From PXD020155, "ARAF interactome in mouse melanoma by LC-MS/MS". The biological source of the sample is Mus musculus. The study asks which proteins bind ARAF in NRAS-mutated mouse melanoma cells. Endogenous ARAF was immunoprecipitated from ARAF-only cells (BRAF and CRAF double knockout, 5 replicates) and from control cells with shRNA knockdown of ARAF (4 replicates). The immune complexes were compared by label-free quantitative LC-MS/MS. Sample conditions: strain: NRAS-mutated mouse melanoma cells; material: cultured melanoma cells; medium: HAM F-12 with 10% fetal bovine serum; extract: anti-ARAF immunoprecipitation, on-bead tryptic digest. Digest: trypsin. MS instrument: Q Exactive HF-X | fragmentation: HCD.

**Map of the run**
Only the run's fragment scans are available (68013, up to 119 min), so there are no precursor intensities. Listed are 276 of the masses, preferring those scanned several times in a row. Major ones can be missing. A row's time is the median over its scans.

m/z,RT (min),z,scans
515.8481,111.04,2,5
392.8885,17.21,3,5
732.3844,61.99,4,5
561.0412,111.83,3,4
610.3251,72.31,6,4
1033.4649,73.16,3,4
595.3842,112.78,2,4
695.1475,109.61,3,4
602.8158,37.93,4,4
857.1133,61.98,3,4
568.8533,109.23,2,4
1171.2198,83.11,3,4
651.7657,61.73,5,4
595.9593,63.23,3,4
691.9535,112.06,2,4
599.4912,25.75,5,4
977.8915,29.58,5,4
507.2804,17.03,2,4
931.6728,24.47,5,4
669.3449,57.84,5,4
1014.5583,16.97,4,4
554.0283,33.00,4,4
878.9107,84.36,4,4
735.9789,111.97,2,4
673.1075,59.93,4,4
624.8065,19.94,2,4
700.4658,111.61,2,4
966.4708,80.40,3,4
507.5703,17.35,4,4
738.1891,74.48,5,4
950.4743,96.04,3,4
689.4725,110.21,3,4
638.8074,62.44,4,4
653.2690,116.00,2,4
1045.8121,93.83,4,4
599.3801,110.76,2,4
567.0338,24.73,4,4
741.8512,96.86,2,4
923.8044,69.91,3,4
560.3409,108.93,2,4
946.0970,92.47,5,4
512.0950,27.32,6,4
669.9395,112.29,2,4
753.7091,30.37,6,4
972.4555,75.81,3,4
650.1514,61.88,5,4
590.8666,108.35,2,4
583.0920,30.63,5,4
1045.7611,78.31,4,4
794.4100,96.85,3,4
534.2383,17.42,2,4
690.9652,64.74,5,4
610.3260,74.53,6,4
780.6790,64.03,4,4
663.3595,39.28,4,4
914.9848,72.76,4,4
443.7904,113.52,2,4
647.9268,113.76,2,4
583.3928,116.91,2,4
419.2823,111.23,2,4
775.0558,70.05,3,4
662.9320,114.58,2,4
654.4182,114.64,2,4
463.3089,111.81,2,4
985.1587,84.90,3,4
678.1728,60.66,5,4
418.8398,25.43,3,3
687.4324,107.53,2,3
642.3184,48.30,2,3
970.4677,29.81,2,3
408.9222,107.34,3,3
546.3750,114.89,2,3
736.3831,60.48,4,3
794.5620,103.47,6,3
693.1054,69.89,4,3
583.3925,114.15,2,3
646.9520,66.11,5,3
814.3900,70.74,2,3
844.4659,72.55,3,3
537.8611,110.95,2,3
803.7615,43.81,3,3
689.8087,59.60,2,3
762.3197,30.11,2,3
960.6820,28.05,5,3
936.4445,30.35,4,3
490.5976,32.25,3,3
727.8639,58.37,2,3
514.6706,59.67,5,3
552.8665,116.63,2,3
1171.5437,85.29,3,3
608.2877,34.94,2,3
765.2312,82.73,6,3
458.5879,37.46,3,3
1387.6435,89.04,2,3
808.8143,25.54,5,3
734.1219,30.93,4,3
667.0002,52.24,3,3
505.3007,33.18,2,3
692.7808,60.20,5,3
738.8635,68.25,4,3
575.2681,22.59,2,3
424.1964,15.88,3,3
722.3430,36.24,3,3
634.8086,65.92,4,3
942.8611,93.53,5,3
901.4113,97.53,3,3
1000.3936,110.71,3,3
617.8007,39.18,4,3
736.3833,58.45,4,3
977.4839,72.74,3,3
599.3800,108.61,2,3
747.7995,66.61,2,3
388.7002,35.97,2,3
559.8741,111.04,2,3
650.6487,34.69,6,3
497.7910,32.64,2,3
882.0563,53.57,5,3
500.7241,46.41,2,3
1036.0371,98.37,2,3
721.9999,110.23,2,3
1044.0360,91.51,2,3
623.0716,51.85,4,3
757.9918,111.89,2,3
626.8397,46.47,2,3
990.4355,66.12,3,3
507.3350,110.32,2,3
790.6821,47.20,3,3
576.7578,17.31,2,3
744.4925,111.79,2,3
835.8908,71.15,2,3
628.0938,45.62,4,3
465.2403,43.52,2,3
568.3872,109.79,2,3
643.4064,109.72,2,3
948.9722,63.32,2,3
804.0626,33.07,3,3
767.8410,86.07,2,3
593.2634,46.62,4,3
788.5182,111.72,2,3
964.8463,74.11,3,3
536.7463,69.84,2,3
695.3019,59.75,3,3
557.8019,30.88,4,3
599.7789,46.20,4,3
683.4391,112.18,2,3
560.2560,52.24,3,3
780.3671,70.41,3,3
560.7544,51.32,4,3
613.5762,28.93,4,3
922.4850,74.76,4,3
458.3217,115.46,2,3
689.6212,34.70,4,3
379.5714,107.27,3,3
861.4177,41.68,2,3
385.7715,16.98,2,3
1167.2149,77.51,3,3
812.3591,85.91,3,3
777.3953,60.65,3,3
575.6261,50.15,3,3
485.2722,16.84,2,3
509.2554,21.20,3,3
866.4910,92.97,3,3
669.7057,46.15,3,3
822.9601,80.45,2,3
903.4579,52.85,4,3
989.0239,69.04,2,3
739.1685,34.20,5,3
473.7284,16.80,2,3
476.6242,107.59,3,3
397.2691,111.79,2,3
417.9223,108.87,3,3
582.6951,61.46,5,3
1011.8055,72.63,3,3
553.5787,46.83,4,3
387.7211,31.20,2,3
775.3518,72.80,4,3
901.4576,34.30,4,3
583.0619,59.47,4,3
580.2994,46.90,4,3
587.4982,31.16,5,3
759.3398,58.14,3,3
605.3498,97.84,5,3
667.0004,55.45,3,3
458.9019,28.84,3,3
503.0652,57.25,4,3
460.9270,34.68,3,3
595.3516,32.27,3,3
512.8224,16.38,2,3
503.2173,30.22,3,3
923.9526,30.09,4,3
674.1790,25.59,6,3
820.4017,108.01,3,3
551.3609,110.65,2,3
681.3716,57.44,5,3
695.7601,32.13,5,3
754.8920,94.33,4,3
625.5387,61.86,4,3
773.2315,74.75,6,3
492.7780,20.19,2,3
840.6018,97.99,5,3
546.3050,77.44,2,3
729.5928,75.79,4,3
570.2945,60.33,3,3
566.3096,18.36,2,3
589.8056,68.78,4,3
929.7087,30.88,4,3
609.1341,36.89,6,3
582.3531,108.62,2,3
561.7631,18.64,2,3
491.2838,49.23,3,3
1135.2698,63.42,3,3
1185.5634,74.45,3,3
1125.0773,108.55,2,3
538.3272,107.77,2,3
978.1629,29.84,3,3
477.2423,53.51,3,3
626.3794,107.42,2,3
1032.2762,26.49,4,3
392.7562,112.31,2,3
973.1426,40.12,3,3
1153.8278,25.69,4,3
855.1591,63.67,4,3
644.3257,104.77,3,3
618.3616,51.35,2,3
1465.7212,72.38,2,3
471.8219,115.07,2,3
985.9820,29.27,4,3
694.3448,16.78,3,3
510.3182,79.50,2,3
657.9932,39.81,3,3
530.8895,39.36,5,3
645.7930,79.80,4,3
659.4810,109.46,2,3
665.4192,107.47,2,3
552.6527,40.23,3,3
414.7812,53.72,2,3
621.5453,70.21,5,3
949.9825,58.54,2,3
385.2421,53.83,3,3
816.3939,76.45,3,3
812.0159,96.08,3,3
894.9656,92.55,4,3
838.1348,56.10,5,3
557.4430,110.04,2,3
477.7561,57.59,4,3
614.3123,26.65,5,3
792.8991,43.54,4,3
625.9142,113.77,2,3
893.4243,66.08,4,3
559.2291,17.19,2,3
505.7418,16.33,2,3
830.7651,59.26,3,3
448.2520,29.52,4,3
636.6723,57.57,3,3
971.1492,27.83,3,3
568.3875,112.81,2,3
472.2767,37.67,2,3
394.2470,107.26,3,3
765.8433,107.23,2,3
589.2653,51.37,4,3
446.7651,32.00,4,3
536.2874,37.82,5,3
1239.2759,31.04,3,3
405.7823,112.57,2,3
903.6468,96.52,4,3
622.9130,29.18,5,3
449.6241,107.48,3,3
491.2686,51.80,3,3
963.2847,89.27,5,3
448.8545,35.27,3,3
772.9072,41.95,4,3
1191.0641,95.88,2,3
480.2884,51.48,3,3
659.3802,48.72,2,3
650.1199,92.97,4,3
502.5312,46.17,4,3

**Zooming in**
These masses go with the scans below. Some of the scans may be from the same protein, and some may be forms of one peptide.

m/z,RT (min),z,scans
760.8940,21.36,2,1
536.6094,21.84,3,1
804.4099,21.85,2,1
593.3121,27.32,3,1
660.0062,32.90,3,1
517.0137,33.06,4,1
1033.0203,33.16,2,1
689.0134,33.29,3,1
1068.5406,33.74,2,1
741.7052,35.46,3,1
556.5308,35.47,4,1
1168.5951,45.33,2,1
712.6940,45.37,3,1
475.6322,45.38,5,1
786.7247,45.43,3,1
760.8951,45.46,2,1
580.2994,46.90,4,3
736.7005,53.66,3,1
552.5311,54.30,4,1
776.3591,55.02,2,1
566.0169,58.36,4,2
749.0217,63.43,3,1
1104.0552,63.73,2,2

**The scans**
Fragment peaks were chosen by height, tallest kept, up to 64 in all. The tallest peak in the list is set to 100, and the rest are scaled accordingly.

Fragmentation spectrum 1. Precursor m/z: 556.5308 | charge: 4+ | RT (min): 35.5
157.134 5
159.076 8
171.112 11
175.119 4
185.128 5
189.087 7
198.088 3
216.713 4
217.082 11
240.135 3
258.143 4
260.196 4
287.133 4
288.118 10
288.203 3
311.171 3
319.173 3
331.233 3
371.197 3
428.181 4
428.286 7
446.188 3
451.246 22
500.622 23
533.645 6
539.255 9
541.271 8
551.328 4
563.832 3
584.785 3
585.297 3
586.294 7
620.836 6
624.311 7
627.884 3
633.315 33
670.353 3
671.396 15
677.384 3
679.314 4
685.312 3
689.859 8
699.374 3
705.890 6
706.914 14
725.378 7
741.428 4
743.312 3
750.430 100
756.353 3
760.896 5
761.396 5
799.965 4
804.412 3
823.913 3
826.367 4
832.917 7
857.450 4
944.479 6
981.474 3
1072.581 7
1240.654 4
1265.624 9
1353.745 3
What it could be:
  SASEALGSAALPSHSSAISQHSK, probability 0.99
Protein: Alpha-ketoglutarate dehydrogenase component 4 (Kgd4, Q9CQX8)
Annotation:
159.076  b2
240.135  int LGS-18
258.143  int LGS
287.133  int GSAA
288.118  int ASE
371.197  y3
428.181  b5-18
446.188  b5
541.271  y10^2
584.785  y11^2
586.294  y5
624.311  y12-18^2
633.315  y12^2
685.312  b8-18
689.859  y13^2
699.374  y6
725.378  y14^2
756.353  b9-18
760.896  y15^2
761.396  y15^2 iso1
804.412  y16^2
823.913  y17-18^2
832.917  y17^2
857.450  y8
944.479  y9
1265.624  y12

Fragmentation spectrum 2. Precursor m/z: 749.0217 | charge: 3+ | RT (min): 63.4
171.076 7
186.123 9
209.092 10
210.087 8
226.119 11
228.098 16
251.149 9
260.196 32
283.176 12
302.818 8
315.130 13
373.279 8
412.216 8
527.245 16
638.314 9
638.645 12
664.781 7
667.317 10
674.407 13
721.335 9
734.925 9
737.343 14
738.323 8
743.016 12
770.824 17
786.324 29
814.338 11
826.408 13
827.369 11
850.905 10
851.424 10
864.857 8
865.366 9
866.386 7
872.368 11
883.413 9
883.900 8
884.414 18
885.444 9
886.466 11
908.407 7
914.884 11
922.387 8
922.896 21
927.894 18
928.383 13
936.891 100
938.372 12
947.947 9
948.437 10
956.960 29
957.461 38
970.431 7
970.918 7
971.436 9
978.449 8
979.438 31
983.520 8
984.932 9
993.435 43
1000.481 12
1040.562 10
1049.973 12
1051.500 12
What it could be:
  GSTSPDLLMHQGPPDTAEIIK plus a calcium ion in place of two protons (+37.947 Da), site not determined, probability 0.40
Protein: Alpha-ketoglutarate dehydrogenase component 4 (Kgd4, Q9CQX8), if the peptide is right
Annotation:
228.098  b3-18
260.196  y2
315.130  b4-18
373.279  y3
667.317  y18^3
674.407  y6
743.016  parent-18^3
786.324  b15^2
872.368  b17^2
884.414  b9-18
927.894  b18-18^2
928.383  b18-17^2
936.891  b18^2
947.947  y17-18^2
948.437  y17-17^2
956.960  y17^2
957.461  y17^2 iso1
993.435  b19^2
1000.481  y18^2
1049.973  b20^2

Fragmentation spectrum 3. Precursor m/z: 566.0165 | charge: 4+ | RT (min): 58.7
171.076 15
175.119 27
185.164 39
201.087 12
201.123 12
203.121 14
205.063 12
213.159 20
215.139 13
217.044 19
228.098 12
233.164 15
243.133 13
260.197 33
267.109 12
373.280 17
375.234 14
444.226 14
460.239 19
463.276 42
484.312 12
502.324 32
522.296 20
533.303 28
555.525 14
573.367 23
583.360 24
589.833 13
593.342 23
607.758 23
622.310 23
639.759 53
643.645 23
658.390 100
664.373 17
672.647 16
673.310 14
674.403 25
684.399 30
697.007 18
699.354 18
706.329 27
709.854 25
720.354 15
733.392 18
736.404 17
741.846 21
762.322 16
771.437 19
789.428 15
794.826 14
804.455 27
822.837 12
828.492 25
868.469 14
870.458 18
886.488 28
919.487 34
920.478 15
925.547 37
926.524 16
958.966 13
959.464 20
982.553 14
What it could be:
  GSTSPDLLM(ox)HQGPPDTAEIIK and a calcium ion in place of two protons (+37.947 Da), position not fixed by the fragments, probability 0.75
  GSTSP(ox)DLLMHQGPPDTAEIIK, carrying a calcium ion in place of two protons (+37.947 Da) at an undetermined site, probability 0.05
  GSTSPDLLMH(ox)QGPPDTAEIIK with a calcium ion in place of two protons (+37.947 Da) (unlocalised), probability 0.05
Protein: Alpha-ketoglutarate dehydrogenase component 4 (Kgd4, Q9CQX8)
Annotation (best match):
228.098  b3-18
260.197  y2
373.280  y3
484.312  y4-18
502.324  y4
573.367  y5
639.759  b12^2
643.645  y17^3
672.647  y18^3
674.403  y6
706.329  y19^3
771.437  y7-18
789.428  y7
868.469  y8-18
886.488  y8

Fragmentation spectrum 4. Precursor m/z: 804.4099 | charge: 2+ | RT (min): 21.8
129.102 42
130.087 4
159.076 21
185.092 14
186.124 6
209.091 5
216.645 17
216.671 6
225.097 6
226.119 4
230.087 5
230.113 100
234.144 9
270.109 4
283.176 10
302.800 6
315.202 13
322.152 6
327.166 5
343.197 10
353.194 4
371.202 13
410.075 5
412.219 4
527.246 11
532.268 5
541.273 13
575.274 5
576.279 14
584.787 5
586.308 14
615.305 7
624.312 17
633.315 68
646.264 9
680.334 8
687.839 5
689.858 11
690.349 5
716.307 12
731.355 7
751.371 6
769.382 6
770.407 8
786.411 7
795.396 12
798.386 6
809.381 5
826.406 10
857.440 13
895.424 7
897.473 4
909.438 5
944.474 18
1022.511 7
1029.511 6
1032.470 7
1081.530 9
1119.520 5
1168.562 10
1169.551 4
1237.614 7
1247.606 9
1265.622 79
Relative to scan 1, this peptide measures about 615.29 Da lighter. The peaks in common include scan 1's y3, y8, y9, y10^2, y11^2, y12, y12^2 and y13^2.
What it could be:
  SAALPSHSSAISQHSK, probability 0.99
Protein: Alpha-ketoglutarate dehydrogenase component 4 (Kgd4, Q9CQX8)
Annotation:
129.102  y1-18
130.087  y1-17
159.076  b2
185.092  int PS
225.097  int SH
230.113  b3
234.144  y2
315.202  a4
322.152  int PSH
343.197  b4
353.194  y3-18
371.202  y3
532.268  y10-18^2
541.273  y10^2
576.279  y11-17^2
584.787  y11^2
624.312  y12-18^2
633.315  y12^2
687.839  b14^2
689.858  y13^2
731.355  b15^2
751.371  b8
770.407  y7
795.396  parent-18^2
857.440  y8
909.438  b10
944.474  y9
1022.511  b11
1081.530  y10
1168.562  y11
1237.614  b13
1247.606  y12-18
1265.622  y12

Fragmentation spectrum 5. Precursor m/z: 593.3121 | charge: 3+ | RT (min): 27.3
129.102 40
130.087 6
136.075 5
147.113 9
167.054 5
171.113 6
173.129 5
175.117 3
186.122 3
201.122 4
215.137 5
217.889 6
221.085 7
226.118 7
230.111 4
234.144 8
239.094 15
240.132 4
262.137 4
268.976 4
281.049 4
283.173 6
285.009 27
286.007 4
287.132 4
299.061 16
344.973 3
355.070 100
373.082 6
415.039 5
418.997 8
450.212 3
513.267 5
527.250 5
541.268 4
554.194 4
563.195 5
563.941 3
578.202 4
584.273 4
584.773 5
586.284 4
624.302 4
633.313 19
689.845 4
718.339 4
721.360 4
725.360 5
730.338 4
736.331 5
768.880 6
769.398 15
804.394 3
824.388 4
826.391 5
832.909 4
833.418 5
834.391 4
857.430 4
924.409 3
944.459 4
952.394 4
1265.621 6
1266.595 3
Against scan 4, this peptide measures about 170.11 Da heavier. Shared peaks include that scan's y2, y10^2, y12, y12^2 and y13^2.
What it could be:
  LGSAALPSHSSAISQHSK, probability 0.90
Protein: Alpha-ketoglutarate dehydrogenase component 4 (Kgd4, Q9CQX8)
Annotation:
129.102  y1-18
130.087  y1-17
147.113  y1
171.113  b2
234.144  y2
240.132  b3-18
541.268  y10^2
586.284  y5
624.302  y12-18^2
633.313  y12^2
689.845  y13^2
832.909  y17^2
833.418  y17^2 iso1
1265.621  y12

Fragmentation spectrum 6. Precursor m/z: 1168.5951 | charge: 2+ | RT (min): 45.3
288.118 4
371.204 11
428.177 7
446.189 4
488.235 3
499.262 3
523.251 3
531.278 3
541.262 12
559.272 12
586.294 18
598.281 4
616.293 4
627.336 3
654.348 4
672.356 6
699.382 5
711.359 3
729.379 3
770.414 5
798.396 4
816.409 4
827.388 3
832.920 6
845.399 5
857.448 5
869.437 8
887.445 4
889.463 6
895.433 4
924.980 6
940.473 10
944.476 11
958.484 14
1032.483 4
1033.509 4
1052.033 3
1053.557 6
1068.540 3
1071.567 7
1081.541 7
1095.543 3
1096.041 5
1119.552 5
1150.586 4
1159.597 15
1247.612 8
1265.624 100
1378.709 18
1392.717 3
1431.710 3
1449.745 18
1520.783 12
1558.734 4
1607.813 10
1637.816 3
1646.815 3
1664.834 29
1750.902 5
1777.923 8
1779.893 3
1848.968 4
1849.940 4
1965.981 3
Compared with scan 1, the neutral mass is about 113.08 Da heavier. Shared peaks include that scan's y3, y5, y6, y8, y9, y12 and y17^2. Shifted by that mass: scan 1's b5 to 559.272 (b6 here).
What it could be:
  LSASEALGSAALPSHSSAISQHSK, probability 0.99
Protein: Alpha-ketoglutarate dehydrogenase component 4 (Kgd4, Q9CQX8)
Annotation:
288.118  int ASE
371.204  y3
488.235  b5
499.262  y4
531.278  a6
541.262  b6-18
559.272  b6
586.294  y5
654.348  b7-18
672.356  b7
699.382  y6
729.379  b8
770.414  y7
798.396  b9-18
816.409  b9
832.920  y17^2
857.448  y8
869.437  b10-18
887.445  b10
889.463  y18^2
924.980  y19^2
940.473  b11-18
944.476  y9
958.484  b11
1052.033  b22^2
1053.557  b12-18
1068.540  y22^2
1071.567  b12
1081.541  y10
1095.543  b23^2
1096.041  b23^2 iso1
1159.597  parent-18^2
1247.612  y12-18
1265.624  y12
1378.709  y13
1392.717  b15
1449.745  y14
1520.783  y15
1607.813  y16
1637.816  b18
1646.815  y17-18
1664.834  y17
1750.902  b19
1777.923  y18
1848.968  y19
1965.981  b21

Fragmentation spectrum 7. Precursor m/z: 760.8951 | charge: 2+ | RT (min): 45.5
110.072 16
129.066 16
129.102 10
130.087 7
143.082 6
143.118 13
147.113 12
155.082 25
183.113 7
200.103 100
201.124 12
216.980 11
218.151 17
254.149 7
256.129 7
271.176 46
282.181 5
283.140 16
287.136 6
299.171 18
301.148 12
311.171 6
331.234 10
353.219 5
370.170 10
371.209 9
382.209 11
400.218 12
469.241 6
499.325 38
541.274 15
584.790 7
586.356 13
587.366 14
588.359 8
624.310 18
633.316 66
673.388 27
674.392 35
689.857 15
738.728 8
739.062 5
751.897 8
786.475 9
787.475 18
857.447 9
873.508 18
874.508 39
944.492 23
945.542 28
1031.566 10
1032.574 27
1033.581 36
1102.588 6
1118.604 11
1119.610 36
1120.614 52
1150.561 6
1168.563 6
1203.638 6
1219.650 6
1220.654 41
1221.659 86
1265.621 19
Against scan 4, this peptide measures about 87.03 Da lighter. The peaks in common include that scan's y3, y8, y10^2, y11, y11^2, y12, y12^2 and y13^2. Shifted by that mass: that scan's b3 to 143.082 (b2 here), y2 to 147.113 (y1 here).
What it could be:
  AALPSHSSAISQHSK, probability 0.99
Protein: Alpha-ketoglutarate dehydrogenase component 4 (Kgd4, Q9CQX8)
Annotation:
110.072  imm(H)
129.102  y1-18
130.087  y1-17
143.082  b2
147.113  y1
282.181  int ALP
353.219  b4
371.209  y3
400.218  int AISQ
541.274  y10^2
584.790  y11^2
624.310  y12-18^2
633.316  y12^2
689.857  y13^2
751.897  parent-18^2
857.447  y8
1150.561  y11-18
1168.563  y11
1265.621  y12

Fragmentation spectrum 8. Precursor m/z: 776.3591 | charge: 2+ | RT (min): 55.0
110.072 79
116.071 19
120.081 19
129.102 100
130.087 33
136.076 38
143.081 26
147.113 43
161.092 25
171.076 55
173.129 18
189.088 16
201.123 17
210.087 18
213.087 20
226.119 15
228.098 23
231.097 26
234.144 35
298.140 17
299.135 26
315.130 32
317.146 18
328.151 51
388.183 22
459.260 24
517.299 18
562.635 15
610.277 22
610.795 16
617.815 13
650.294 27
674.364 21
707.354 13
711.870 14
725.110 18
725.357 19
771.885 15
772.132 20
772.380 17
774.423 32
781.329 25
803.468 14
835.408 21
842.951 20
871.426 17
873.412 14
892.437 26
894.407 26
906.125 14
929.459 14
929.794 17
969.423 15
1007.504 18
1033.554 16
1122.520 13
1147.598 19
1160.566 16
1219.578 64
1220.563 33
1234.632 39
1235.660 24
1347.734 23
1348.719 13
What it could be:
  GSTSPDLLMHQGPPD, probability 0.99
Protein: Alpha-ketoglutarate dehydrogenase component 4 (Kgd4, Q9CQX8)
Annotation:
110.072  imm(H)
213.087  y2-18
228.098  b3-18
231.097  y2
315.130  b4-18
328.151  y3
650.294  y6
707.354  int PDLLMH
781.329  y7
894.407  y8
1007.504  y9
1122.520  y10
1219.578  y11

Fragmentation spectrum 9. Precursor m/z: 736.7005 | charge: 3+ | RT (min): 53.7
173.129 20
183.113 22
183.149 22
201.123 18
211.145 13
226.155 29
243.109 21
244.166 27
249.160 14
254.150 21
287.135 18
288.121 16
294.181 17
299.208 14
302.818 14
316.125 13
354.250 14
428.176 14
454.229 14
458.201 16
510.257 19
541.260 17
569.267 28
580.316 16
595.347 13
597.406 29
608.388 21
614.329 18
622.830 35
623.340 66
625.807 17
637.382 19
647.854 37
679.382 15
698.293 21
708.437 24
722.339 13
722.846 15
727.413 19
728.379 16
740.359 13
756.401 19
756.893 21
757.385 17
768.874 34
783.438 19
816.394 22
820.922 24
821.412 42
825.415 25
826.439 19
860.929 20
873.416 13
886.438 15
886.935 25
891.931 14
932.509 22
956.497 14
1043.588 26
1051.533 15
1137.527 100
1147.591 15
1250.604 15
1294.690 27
Compared with scan 6, this peptide measures about 128.10 Da lighter. Shifted by that mass, divided by the ion's charge: scan 6's y3 to 243.109 (y2 here), y5 to 458.201 (y4 here), y12 to 1137.527 (y11 here), y13 to 1250.604 (y12 here), y17^2 to 768.874 (y16^2 here).
What it could be:
  LSASEALGSAALPSHSSAISQHS, probability 0.90
Protein: Alpha-ketoglutarate dehydrogenase component 4 (Kgd4, Q9CQX8)
Annotation:
173.129  a2
183.113  b2-18
201.123  b2
243.109  y2
244.166  a3
254.150  b3-18
287.135  int GSAA
288.121  int ASE
458.201  y4
541.260  b6-18
569.267  y11^2
625.807  y12^2
740.359  y15^2
768.874  y16^2
825.415  y17^2
860.929  y18^2
1137.527  y11
1250.604  y12

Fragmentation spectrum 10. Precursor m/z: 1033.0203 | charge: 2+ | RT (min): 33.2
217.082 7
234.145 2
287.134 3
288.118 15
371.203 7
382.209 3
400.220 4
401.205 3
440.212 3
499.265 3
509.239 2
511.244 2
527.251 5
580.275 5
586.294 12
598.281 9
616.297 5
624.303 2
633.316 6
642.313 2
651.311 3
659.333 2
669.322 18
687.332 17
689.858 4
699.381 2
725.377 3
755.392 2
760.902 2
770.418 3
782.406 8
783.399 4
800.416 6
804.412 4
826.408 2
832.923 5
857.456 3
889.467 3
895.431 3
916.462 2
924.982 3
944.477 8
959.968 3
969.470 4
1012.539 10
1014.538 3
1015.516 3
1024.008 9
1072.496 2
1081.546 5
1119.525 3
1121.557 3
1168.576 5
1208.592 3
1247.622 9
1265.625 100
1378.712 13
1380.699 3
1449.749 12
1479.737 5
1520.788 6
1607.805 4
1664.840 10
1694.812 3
Relative to scan 1, the neutral mass is about 158.07 Da lighter. Recurring here: that scan's y9, y12, y12^2, y13^2, y14^2, y15^2, y16^2 and y17^2. Shifted by that mass: scan 1's b5 to 288.118 (b3 here).
What it could be:
  SEALGSAALPSHSSAISQHSK, probability 0.99
Protein: Alpha-ketoglutarate dehydrogenase component 4 (Kgd4, Q9CQX8)
Annotation:
217.082  b2
234.145  y2
287.134  int GSAA
288.118  b3
371.203  y3
400.220  int AISQ
401.205  b4
440.212  b5-18
499.265  y4
527.251  b6-18
586.294  y5
598.281  b7-18
616.297  b7
624.303  y12-18^2
633.316  y12^2
659.333  a8
669.322  b8-18
687.332  b8
689.858  y13^2
699.381  y6
725.377  y14^2
760.902  y15^2
770.418  y7
782.406  b9-18
800.416  b9
804.412  y16^2
832.923  y17^2
857.456  y8
889.467  y18^2
916.462  b19^2
924.982  y19^2
944.477  y9
959.968  b20^2
1024.008  parent-18^2
1081.546  y10
1121.557  b12
1168.576  y11
1208.592  b13
1247.622  y12-18
1265.625  y12
1378.712  y13
1449.749  y14
1479.737  b16
1520.788  y15
1607.805  y16
1664.840  y17

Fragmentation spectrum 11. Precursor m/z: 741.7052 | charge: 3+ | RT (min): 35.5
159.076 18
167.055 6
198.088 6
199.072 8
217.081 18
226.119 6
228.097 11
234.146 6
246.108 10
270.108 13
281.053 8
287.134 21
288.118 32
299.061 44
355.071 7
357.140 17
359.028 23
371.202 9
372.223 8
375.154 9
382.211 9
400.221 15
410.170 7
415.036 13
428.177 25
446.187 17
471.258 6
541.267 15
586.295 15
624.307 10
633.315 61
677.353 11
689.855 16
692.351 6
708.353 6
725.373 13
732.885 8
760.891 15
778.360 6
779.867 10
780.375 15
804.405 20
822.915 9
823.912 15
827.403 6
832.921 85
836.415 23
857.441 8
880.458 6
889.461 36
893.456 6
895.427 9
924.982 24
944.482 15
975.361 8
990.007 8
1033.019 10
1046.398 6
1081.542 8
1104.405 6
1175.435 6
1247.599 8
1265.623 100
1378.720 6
The same neutral mass as scan 1, in a different charge state and at about the same time. The peaks in common include scan 1's y10^2, y12, y12^2, y13^2, y14^2, y15^2, y16^2 and y17^2.
What it could be:
  SASEALGSAALPSHSSAISQHSK, probability 0.99
Protein: Alpha-ketoglutarate dehydrogenase component 4 (Kgd4, Q9CQX8)
Annotation:
159.076  b2
199.072  int SE-18
217.081  int SE
228.097  b3-18
234.146  y2
246.108  b3
270.108  int ASE-18
287.134  int GSAA
288.118  int ASE
357.140  b4-18
371.202  y3
375.154  b4
400.221  int AISQ
428.177  b5-18
446.187  b5
541.267  y10^2
586.295  y5
624.307  y12-18^2
633.315  y12^2
689.855  y13^2
725.373  y14^2
760.891  y15^2
804.405  y16^2
823.912  y17-18^2
827.403  b10-18
832.921  y17^2
857.441  y8
880.458  y18-18^2
889.461  y18^2
924.982  y19^2
944.482  y9
1033.019  y21^2
1081.542  y10
1247.599  y12-18
1265.623  y12
1378.720  y13

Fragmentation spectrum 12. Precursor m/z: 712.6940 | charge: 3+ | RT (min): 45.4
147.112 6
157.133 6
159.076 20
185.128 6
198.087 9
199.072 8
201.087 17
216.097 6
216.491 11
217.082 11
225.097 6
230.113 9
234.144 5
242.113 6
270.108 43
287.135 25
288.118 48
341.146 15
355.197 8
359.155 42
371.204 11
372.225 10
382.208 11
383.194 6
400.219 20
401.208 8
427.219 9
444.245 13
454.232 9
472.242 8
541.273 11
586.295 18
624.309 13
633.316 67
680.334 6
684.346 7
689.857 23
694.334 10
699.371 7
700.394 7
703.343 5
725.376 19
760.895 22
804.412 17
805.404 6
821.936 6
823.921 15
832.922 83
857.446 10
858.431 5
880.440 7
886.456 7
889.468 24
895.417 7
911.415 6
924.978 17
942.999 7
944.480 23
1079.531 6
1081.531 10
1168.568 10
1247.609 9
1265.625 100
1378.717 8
Against scan 10, the neutral mass is about 71.03 Da heavier. Recurring here: that scan's y13, y13^2, y14^2, y15^2, y16^2, y17^2, y18^2 and y19^2. Shifted by that mass: scan 10's b2 to 288.118 (b3 here), b3 to 359.155 (b4 here), b4 to 472.242 (b5 here).
What it could be:
  ASEALGSAALPSHSSAISQHSK, probability 0.99
Protein: Alpha-ketoglutarate dehydrogenase component 4 (Kgd4, Q9CQX8)
Annotation:
147.112  y1
157.133  int AL-28
159.076  b2
185.128  int AL
198.087  int SQ-18
199.072  int SE-18
201.087  int EA
216.097  int SQ
217.082  int SE
225.097  int SH
230.113  int SAA
234.144  y2
270.108  b3-18
287.135  int GSAA
288.118  b3
341.146  b4-18
359.155  b4
371.204  y3
400.219  int AISQ
444.245  a5
454.232  b5-18
472.242  b5
541.273  y10^2
586.295  y5
624.309  y12-18^2
633.316  y12^2
689.857  y13^2
699.371  y6
725.376  y14^2
760.895  y15^2
804.412  y16^2
823.921  y17-18^2
832.922  y17^2
857.446  y8
889.468  y18^2
924.978  y19^2
944.480  y9
1081.531  y10
1168.568  y11
1247.609  y12-18
1265.625  y12
1378.717  y13

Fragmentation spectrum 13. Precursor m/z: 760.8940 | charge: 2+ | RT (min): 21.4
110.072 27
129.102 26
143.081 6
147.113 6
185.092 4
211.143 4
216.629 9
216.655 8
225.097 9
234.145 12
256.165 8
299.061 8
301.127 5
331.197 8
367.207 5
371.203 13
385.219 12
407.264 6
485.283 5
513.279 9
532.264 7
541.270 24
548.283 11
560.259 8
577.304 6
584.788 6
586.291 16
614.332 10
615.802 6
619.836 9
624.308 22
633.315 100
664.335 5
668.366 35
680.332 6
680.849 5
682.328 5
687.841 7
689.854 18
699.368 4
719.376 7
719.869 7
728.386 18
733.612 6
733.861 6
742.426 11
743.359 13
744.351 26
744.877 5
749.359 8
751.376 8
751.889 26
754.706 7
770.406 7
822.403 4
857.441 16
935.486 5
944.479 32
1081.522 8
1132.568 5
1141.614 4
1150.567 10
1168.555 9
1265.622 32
The same precursor as scan 7, but 24 min earlier. Shared peaks include that scan's y3, y8, y10^2, y11, y11^2, y12, y12^2 and y13^2.
What it could be:
  AALPSHSSAISQHSK, probability 0.99
Protein: Alpha-ketoglutarate dehydrogenase component 4 (Kgd4, Q9CQX8)
Annotation:
110.072  imm(H)
129.102  y1-18
143.081  b2
147.113  y1
185.092  int PS
211.143  int LP
225.097  int SH
234.145  y2
256.165  b3
371.203  y3
532.264  y10-18^2
541.270  y10^2
577.304  b6
584.788  y11^2
586.291  y5
624.308  y12-18^2
633.315  y12^2
664.335  b7
680.849  y13-18^2
687.841  b14^2
689.854  y13^2
699.368  y6
751.376  b8
751.889  parent-18^2
770.406  y7
822.403  b9
857.441  y8
935.486  b10
944.479  y9
1081.522  y10
1132.568  b12-18
1150.567  b12
1168.555  y11
1265.622  y12

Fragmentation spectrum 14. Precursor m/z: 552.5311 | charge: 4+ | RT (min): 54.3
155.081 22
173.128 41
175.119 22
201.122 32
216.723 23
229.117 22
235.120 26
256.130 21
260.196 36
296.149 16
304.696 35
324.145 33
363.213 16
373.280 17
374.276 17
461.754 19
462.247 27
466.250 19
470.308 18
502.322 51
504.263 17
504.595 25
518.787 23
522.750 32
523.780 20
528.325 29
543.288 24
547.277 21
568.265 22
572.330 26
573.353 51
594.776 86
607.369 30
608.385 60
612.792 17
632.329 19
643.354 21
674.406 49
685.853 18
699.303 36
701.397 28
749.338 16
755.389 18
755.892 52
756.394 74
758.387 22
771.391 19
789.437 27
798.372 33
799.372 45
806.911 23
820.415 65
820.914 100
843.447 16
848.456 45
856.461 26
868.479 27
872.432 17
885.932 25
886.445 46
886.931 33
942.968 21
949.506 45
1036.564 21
What it could be:
  GSTSPDLLMHQGPPDTAEIIK, probability 0.90
Protein: Alpha-ketoglutarate dehydrogenase component 4 (Kgd4, Q9CQX8)
Annotation:
260.196  y2
373.280  y3
502.322  y4
573.353  y5
612.792  b12^2
674.406  y6
771.391  b8
789.437  y7
868.479  y8-18

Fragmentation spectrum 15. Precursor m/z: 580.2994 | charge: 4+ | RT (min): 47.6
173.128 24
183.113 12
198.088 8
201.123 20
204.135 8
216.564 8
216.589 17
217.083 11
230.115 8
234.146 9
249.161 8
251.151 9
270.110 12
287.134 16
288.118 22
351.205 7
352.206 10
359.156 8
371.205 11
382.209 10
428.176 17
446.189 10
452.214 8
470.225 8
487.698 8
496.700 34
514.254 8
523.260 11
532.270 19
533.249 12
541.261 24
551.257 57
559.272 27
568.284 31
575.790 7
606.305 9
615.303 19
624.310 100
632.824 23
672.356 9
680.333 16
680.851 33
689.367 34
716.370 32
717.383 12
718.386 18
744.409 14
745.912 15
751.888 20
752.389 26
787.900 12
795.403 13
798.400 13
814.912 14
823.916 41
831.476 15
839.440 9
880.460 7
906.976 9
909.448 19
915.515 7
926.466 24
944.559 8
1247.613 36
Relative to scan 6, the neutral mass is about 18.01 Da lighter. The peaks in common include scan 6's b6, b7 and y3. Moved by the same mass, divided by the ion's charge: scan 6's y5 to 568.284, y8 to 839.440, y9 to 926.466, y12 to 1247.613, y17^2 to 823.916.
What it could be:
  LSASEALGSAALPSHSSAIS(-h2o)QHSK, probability 0.80
Protein: Alpha-ketoglutarate dehydrogenase component 4 (Kgd4, Q9CQX8), if the peptide is right
Annotation:
173.128  a2
183.113  b2-18
198.088  int S(-h2o)Q
201.123  b2
217.083  int SE
230.115  int SAA
234.146  y2
270.110  int ASE-18
287.134  int GSAA
288.118  int ASE
359.156  int ASEA
371.205  y3
382.209  int AIS(-h2o)Q
470.225  b5-18
523.260  y10-18^2
532.270  y10^2
541.261  b6-18
551.257  y5-17
559.272  b6
568.284  y5
575.790  y11^2
615.303  y12-18^2
624.310  y12^2
672.356  b7
680.851  y13^2
716.370  y14^2
751.888  y15^2
752.389  y15^2 iso1
795.403  y16^2
798.400  b9-18
814.912  y17-18^2
823.916  y17^2
839.440  y8
880.460  y18^2
906.976  y19-18^2
909.448  y9-17
926.466  y9
1247.613  y12

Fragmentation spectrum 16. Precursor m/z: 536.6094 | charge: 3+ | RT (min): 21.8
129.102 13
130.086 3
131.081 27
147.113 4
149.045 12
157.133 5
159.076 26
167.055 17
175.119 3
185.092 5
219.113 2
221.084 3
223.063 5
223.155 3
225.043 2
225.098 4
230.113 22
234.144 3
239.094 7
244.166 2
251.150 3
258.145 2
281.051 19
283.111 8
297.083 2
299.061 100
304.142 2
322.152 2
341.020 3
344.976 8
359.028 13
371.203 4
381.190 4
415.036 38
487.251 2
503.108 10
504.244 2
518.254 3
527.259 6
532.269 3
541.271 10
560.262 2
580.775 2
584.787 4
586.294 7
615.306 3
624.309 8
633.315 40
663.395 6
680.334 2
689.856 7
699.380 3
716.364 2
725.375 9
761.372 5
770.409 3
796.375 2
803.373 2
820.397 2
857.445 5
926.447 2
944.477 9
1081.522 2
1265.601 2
Same neutral mass as scan 4, at another charge and at about the same time. Recurring here: scan 4's y3, y7, y8, y9, y10^2, y11^2, y12^2 and y13^2.
What it could be:
  SAALPSHSSAISQHSK, probability 0.99
Protein: Alpha-ketoglutarate dehydrogenase component 4 (Kgd4, Q9CQX8)
Annotation:
129.102  y1-18
130.086  y1-17
131.081  a2
147.113  y1
159.076  b2
230.113  b3
234.144  y2
304.142  int PSH-18
322.152  int PSH
371.203  y3
532.269  y10-18^2
541.271  y10^2
584.787  y11^2
586.294  y5
624.309  y12-18^2
633.315  y12^2
689.856  y13^2
699.380  y6
716.364  y14-18^2
725.375  y14^2
770.409  y7
820.397  b9-18
857.445  y8
944.477  y9

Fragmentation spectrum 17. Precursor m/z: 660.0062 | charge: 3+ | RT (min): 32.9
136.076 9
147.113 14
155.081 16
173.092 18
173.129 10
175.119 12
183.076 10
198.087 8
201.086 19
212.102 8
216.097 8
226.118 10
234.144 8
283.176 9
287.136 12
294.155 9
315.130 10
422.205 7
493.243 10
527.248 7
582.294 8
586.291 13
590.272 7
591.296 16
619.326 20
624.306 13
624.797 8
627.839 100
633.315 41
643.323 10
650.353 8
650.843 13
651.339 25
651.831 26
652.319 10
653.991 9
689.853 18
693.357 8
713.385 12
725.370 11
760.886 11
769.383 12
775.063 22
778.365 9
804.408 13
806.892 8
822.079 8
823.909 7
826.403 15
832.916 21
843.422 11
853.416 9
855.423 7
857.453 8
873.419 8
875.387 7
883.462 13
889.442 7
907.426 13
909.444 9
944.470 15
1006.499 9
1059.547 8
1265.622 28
Relative to scan 10, the neutral mass is about 87.03 Da lighter. Recurring here: scan 10's y8, y9, y12, y12^2, y13^2, y14^2, y15^2 and y17^2. Shifted by that mass: that scan's b3 to 201.086 (b2 here), b9 to 713.385 (b8 here).
What it could be:
  EALGSAALPSHSSAISQHSK, probability 0.99
Protein: Alpha-ketoglutarate dehydrogenase component 4 (Kgd4, Q9CQX8)
Annotation:
147.113  y1
173.092  a2
183.076  b2-18
198.087  int GSA-18
201.086  b2
216.097  int GSA
234.144  y2
287.136  int GSAA
582.294  b7-18
586.291  y5
624.306  y12-18^2
624.797  y12-17^2
633.315  y12^2
653.991  parent-18^3
689.853  y13^2
713.385  b8
725.370  y14^2
760.886  y15^2
804.408  b17^2
823.909  y17-18^2
832.916  y17^2
857.453  y8
944.470  y9
1265.622  y12

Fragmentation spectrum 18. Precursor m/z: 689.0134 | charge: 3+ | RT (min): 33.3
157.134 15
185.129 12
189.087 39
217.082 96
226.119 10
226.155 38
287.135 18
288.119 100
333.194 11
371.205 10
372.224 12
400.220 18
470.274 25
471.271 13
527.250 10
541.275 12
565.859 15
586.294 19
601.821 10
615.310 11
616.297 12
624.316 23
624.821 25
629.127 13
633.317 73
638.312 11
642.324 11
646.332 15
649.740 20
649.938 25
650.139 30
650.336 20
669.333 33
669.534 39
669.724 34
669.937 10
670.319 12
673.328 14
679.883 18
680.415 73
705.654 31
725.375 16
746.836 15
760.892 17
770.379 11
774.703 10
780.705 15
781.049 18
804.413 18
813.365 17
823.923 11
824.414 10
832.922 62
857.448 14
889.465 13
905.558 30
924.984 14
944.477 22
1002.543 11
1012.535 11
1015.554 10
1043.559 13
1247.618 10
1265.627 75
Same neutral mass as scan 10, at another charge and at about the same time. The peaks in common include that scan's y12, y12^2, y14^2, y15^2, y16^2, y17^2, y18^2 and y19^2.
What it could be:
  SEALGSAALPSHSSAISQHSK, probability 0.99
Protein: Alpha-ketoglutarate dehydrogenase component 4 (Kgd4, Q9CQX8)
Annotation:
157.134  int AL-28
185.129  int AL
189.087  a2
217.082  b2
287.135  int GSAA
288.119  b3
371.205  y3
400.220  int AISQ
527.250  b6-18
541.275  y10^2
586.294  y5
616.297  b7
624.316  y12-18^2
624.821  y12-18^2 iso1
633.317  y12^2
725.375  y14^2
760.892  y15^2
804.413  y16^2
823.923  y17-18^2
824.414  y17-17^2
832.922  y17^2
857.448  y8
889.465  y18^2
924.984  y19^2
944.477  y9
1247.618  y12-18
1265.627  y12

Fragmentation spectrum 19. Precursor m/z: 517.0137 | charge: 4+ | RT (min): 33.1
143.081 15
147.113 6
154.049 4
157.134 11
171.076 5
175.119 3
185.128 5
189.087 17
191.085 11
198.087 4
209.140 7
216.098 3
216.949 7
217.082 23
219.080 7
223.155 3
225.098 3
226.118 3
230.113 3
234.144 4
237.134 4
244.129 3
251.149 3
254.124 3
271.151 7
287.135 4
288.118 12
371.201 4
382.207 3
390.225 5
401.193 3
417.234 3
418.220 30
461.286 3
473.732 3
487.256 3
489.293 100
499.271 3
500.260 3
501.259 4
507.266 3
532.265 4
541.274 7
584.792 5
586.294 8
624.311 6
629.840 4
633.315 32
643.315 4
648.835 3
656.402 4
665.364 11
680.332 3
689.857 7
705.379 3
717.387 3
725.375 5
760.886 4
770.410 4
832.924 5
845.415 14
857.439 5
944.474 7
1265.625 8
The same neutral mass as scan 10, at another charge and at about the same time. Shared peaks include scan 10's y8, y9, y12, y12^2, y13^2, y14^2, y15^2 and y17^2.
What it could be:
  SEALGSAALPSHSSAISQHSK, probability 0.99
Protein: Alpha-ketoglutarate dehydrogenase component 4 (Kgd4, Q9CQX8)
Annotation:
147.113  y1
189.087  a2
198.087  int GSA-18
216.098  int GSA
217.082  b2
230.113  int SAA
234.144  y2
287.135  int GSAA
288.118  b3
371.201  y3
499.271  y4
532.265  y10-18^2
541.274  y10^2
584.792  y11^2
586.294  y5
624.311  y12-18^2
633.315  y12^2
689.857  y13^2
725.375  y14^2
760.886  y15^2
770.410  y7
832.924  y17^2
857.439  y8
944.474  y9
1265.625  y12

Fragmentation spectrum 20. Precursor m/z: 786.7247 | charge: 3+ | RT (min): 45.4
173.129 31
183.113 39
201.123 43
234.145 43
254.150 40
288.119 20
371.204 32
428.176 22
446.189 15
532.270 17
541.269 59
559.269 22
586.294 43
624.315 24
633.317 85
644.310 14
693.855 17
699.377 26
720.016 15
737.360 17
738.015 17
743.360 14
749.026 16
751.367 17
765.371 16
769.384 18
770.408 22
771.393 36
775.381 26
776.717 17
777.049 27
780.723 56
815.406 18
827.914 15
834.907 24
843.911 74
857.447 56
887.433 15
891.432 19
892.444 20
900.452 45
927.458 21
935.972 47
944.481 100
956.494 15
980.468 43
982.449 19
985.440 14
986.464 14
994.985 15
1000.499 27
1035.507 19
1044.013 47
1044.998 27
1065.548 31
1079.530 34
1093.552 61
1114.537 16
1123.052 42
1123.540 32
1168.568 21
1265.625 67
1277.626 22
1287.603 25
What it could be: no confident match

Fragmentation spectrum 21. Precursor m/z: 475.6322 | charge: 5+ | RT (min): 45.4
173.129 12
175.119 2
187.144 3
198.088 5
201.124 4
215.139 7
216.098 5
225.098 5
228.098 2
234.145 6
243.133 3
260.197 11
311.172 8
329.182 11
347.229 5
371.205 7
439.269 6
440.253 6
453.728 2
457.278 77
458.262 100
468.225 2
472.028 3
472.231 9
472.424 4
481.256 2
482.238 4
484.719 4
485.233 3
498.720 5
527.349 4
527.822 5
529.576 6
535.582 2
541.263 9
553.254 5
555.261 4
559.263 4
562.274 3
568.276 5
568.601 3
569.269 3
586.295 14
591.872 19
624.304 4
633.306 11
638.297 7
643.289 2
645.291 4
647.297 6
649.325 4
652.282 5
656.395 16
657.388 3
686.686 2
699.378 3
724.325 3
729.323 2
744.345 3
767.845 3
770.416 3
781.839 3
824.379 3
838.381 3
What it could be: no confident match

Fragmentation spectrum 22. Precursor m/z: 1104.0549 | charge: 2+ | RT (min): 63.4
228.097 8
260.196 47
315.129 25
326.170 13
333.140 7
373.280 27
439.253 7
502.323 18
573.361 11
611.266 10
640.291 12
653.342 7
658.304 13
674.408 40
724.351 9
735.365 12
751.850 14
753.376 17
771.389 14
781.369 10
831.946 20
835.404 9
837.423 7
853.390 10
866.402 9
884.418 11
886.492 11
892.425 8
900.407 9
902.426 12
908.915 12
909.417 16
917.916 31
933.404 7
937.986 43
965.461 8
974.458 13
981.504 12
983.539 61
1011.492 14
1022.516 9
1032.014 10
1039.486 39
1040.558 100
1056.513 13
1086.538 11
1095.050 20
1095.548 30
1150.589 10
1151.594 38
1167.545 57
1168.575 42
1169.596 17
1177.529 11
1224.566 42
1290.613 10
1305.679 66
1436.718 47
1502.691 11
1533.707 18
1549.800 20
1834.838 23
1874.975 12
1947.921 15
The same neutral mass as scan 14, in a different charge state, but 9 min later. Recurring here: scan 14's b8, y2, y3, y4, y5 and y6.
What it could be:
  GSTSPDLLMHQGPPDTAEIIK, probability 0.99
Protein: Alpha-ketoglutarate dehydrogenase component 4 (Kgd4, Q9CQX8)
Annotation:
228.097  b3-18
260.196  y2
315.129  b4-18
326.170  int PDL
333.140  b4
373.280  y3
439.253  int PDLL
502.323  y4
573.361  y5
611.266  int PPDTAE
640.291  b7-18
653.342  y12^2
658.304  b7
674.408  y6
753.376  b8-18
771.389  b8
831.946  y15^2
853.390  b17^2
884.418  b9-18
886.492  y8
902.426  b9
908.915  b18-18^2
909.417  b18-18^2 iso1
917.916  b18^2
937.986  y17^2
965.461  b19-18^2
974.458  b19^2
981.504  y18^2
983.539  y9
1011.492  a10
1039.486  b10
1040.558  y10
1095.050  parent-18^2
1095.548  parent-17^2
1151.594  y11-17
1167.545  b11
1224.566  b12
1305.679  y12
1436.718  y13
1533.707  b15
1549.800  y14
1834.838  b18
1874.975  y17
1947.921  b19

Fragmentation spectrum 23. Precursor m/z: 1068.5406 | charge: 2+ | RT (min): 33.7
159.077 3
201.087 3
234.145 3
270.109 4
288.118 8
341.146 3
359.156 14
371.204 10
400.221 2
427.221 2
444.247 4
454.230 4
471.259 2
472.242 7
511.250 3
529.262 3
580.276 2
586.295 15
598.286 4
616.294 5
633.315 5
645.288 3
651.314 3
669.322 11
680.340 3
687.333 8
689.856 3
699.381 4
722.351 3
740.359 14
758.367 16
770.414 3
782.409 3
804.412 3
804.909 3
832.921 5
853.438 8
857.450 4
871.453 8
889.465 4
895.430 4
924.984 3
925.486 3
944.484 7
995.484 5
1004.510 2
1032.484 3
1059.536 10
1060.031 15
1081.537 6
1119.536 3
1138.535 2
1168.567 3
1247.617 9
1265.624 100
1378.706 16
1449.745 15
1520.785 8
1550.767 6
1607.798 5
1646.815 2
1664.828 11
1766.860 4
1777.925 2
Same neutral mass as scan 12, in a different charge state, but 12 min earlier. Shared peaks include that scan's y12, y12^2, y13, y13^2, y16^2, y17^2, y18^2 and y19^2.
What it could be:
  ASEALGSAALPSHSSAISQHSK, probability 0.99
Protein: Alpha-ketoglutarate dehydrogenase component 4 (Kgd4, Q9CQX8)
Annotation:
159.077  b2
201.087  int EA
234.145  y2
270.109  b3-18
288.118  b3
341.146  b4-18
359.156  b4
371.204  y3
400.221  int AISQ
444.247  a5
454.230  b5-18
472.242  b5
511.250  b6-18
529.262  b6
586.295  y5
598.286  b7-18
616.294  b7
633.315  y12^2
669.322  b8-18
687.333  b8
689.856  y13^2
699.381  y6
740.359  b9-18
758.367  b9
770.414  y7
804.412  y16^2
804.909  y16^2 iso1
832.921  y17^2
853.438  b10-18
857.450  y8
871.453  b10
889.465  y18^2
924.984  y19^2
925.486  y19^2 iso1
944.484  y9
995.484  b21^2
1059.536  parent-18^2
1060.031  parent-17^2
1081.537  y10
1168.567  y11
1247.617  y12-18
1265.624  y12
1378.706  y13
1449.745  y14
1520.785  y15
1550.767  b17
1607.798  y16
1646.815  y17-18
1664.828  y17
1777.925  y18

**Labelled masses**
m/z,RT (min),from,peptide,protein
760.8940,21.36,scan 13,AALPSHSSAISQHSK,Kgd4
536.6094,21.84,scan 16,SAALPSHSSAISQHSK,Kgd4
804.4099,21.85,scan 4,SAALPSHSSAISQHSK,Kgd4
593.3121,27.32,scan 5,LGSAALPSHSSAISQHSK,Kgd4
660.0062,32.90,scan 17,EALGSAALPSHSSAISQHSK,Kgd4
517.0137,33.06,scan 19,SEALGSAALPSHSSAISQHSK,Kgd4
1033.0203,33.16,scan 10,SEALGSAALPSHSSAISQHSK,Kgd4
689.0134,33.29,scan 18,SEALGSAALPSHSSAISQHSK,Kgd4
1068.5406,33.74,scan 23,ASEALGSAALPSHSSAISQHSK,Kgd4
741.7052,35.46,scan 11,SASEALGSAALPSHSSAISQHSK,Kgd4
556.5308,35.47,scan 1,SASEALGSAALPSHSSAISQHSK,Kgd4
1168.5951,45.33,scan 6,LSASEALGSAALPSHSSAISQHSK,Kgd4
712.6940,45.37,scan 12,ASEALGSAALPSHSSAISQHSK,Kgd4
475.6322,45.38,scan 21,no label,-
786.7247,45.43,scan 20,no label,-
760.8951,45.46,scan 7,AALPSHSSAISQHSK,Kgd4
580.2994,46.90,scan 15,LSASEALGSAALPSHSSAIS(-h2o)QHSK (uncertain),"Kgd4, if the peptide is right"
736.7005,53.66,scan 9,LSASEALGSAALPSHSSAISQHS,Kgd4
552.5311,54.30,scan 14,GSTSPDLLMHQGPPDTAEIIK,Kgd4
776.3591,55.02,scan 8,GSTSPDLLMHQGPPD,Kgd4
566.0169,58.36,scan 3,"GSTSPDLLM(ox)HQGPPDTAEIIK and a calcium ion in place of two protons (+37.947 Da), position not fixed by the fragments (site uncertain)",Kgd4
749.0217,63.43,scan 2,GSTSPDLLMHQGPPDTAEIIK + a calcium ion in place of two protons (+37.947 Da) (site open) (only a guess),"Kgd4, if the peptide is right"
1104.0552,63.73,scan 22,GSTSPDLLMHQGPPDTAEIIK,Kgd4

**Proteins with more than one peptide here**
- Scans 1, 3, 4, 5, 6, 7, 8, 9, 10, 11, 12, 13, 14, 16, 17, 18, 19, 22 and 23: 11 peptides of Alpha-ketoglutarate dehydrogenase component 4 (Kgd4, Q9CQX8). These scans cover residues 33-77 of its 102 residues. Scans 2 and 15 may belong here too.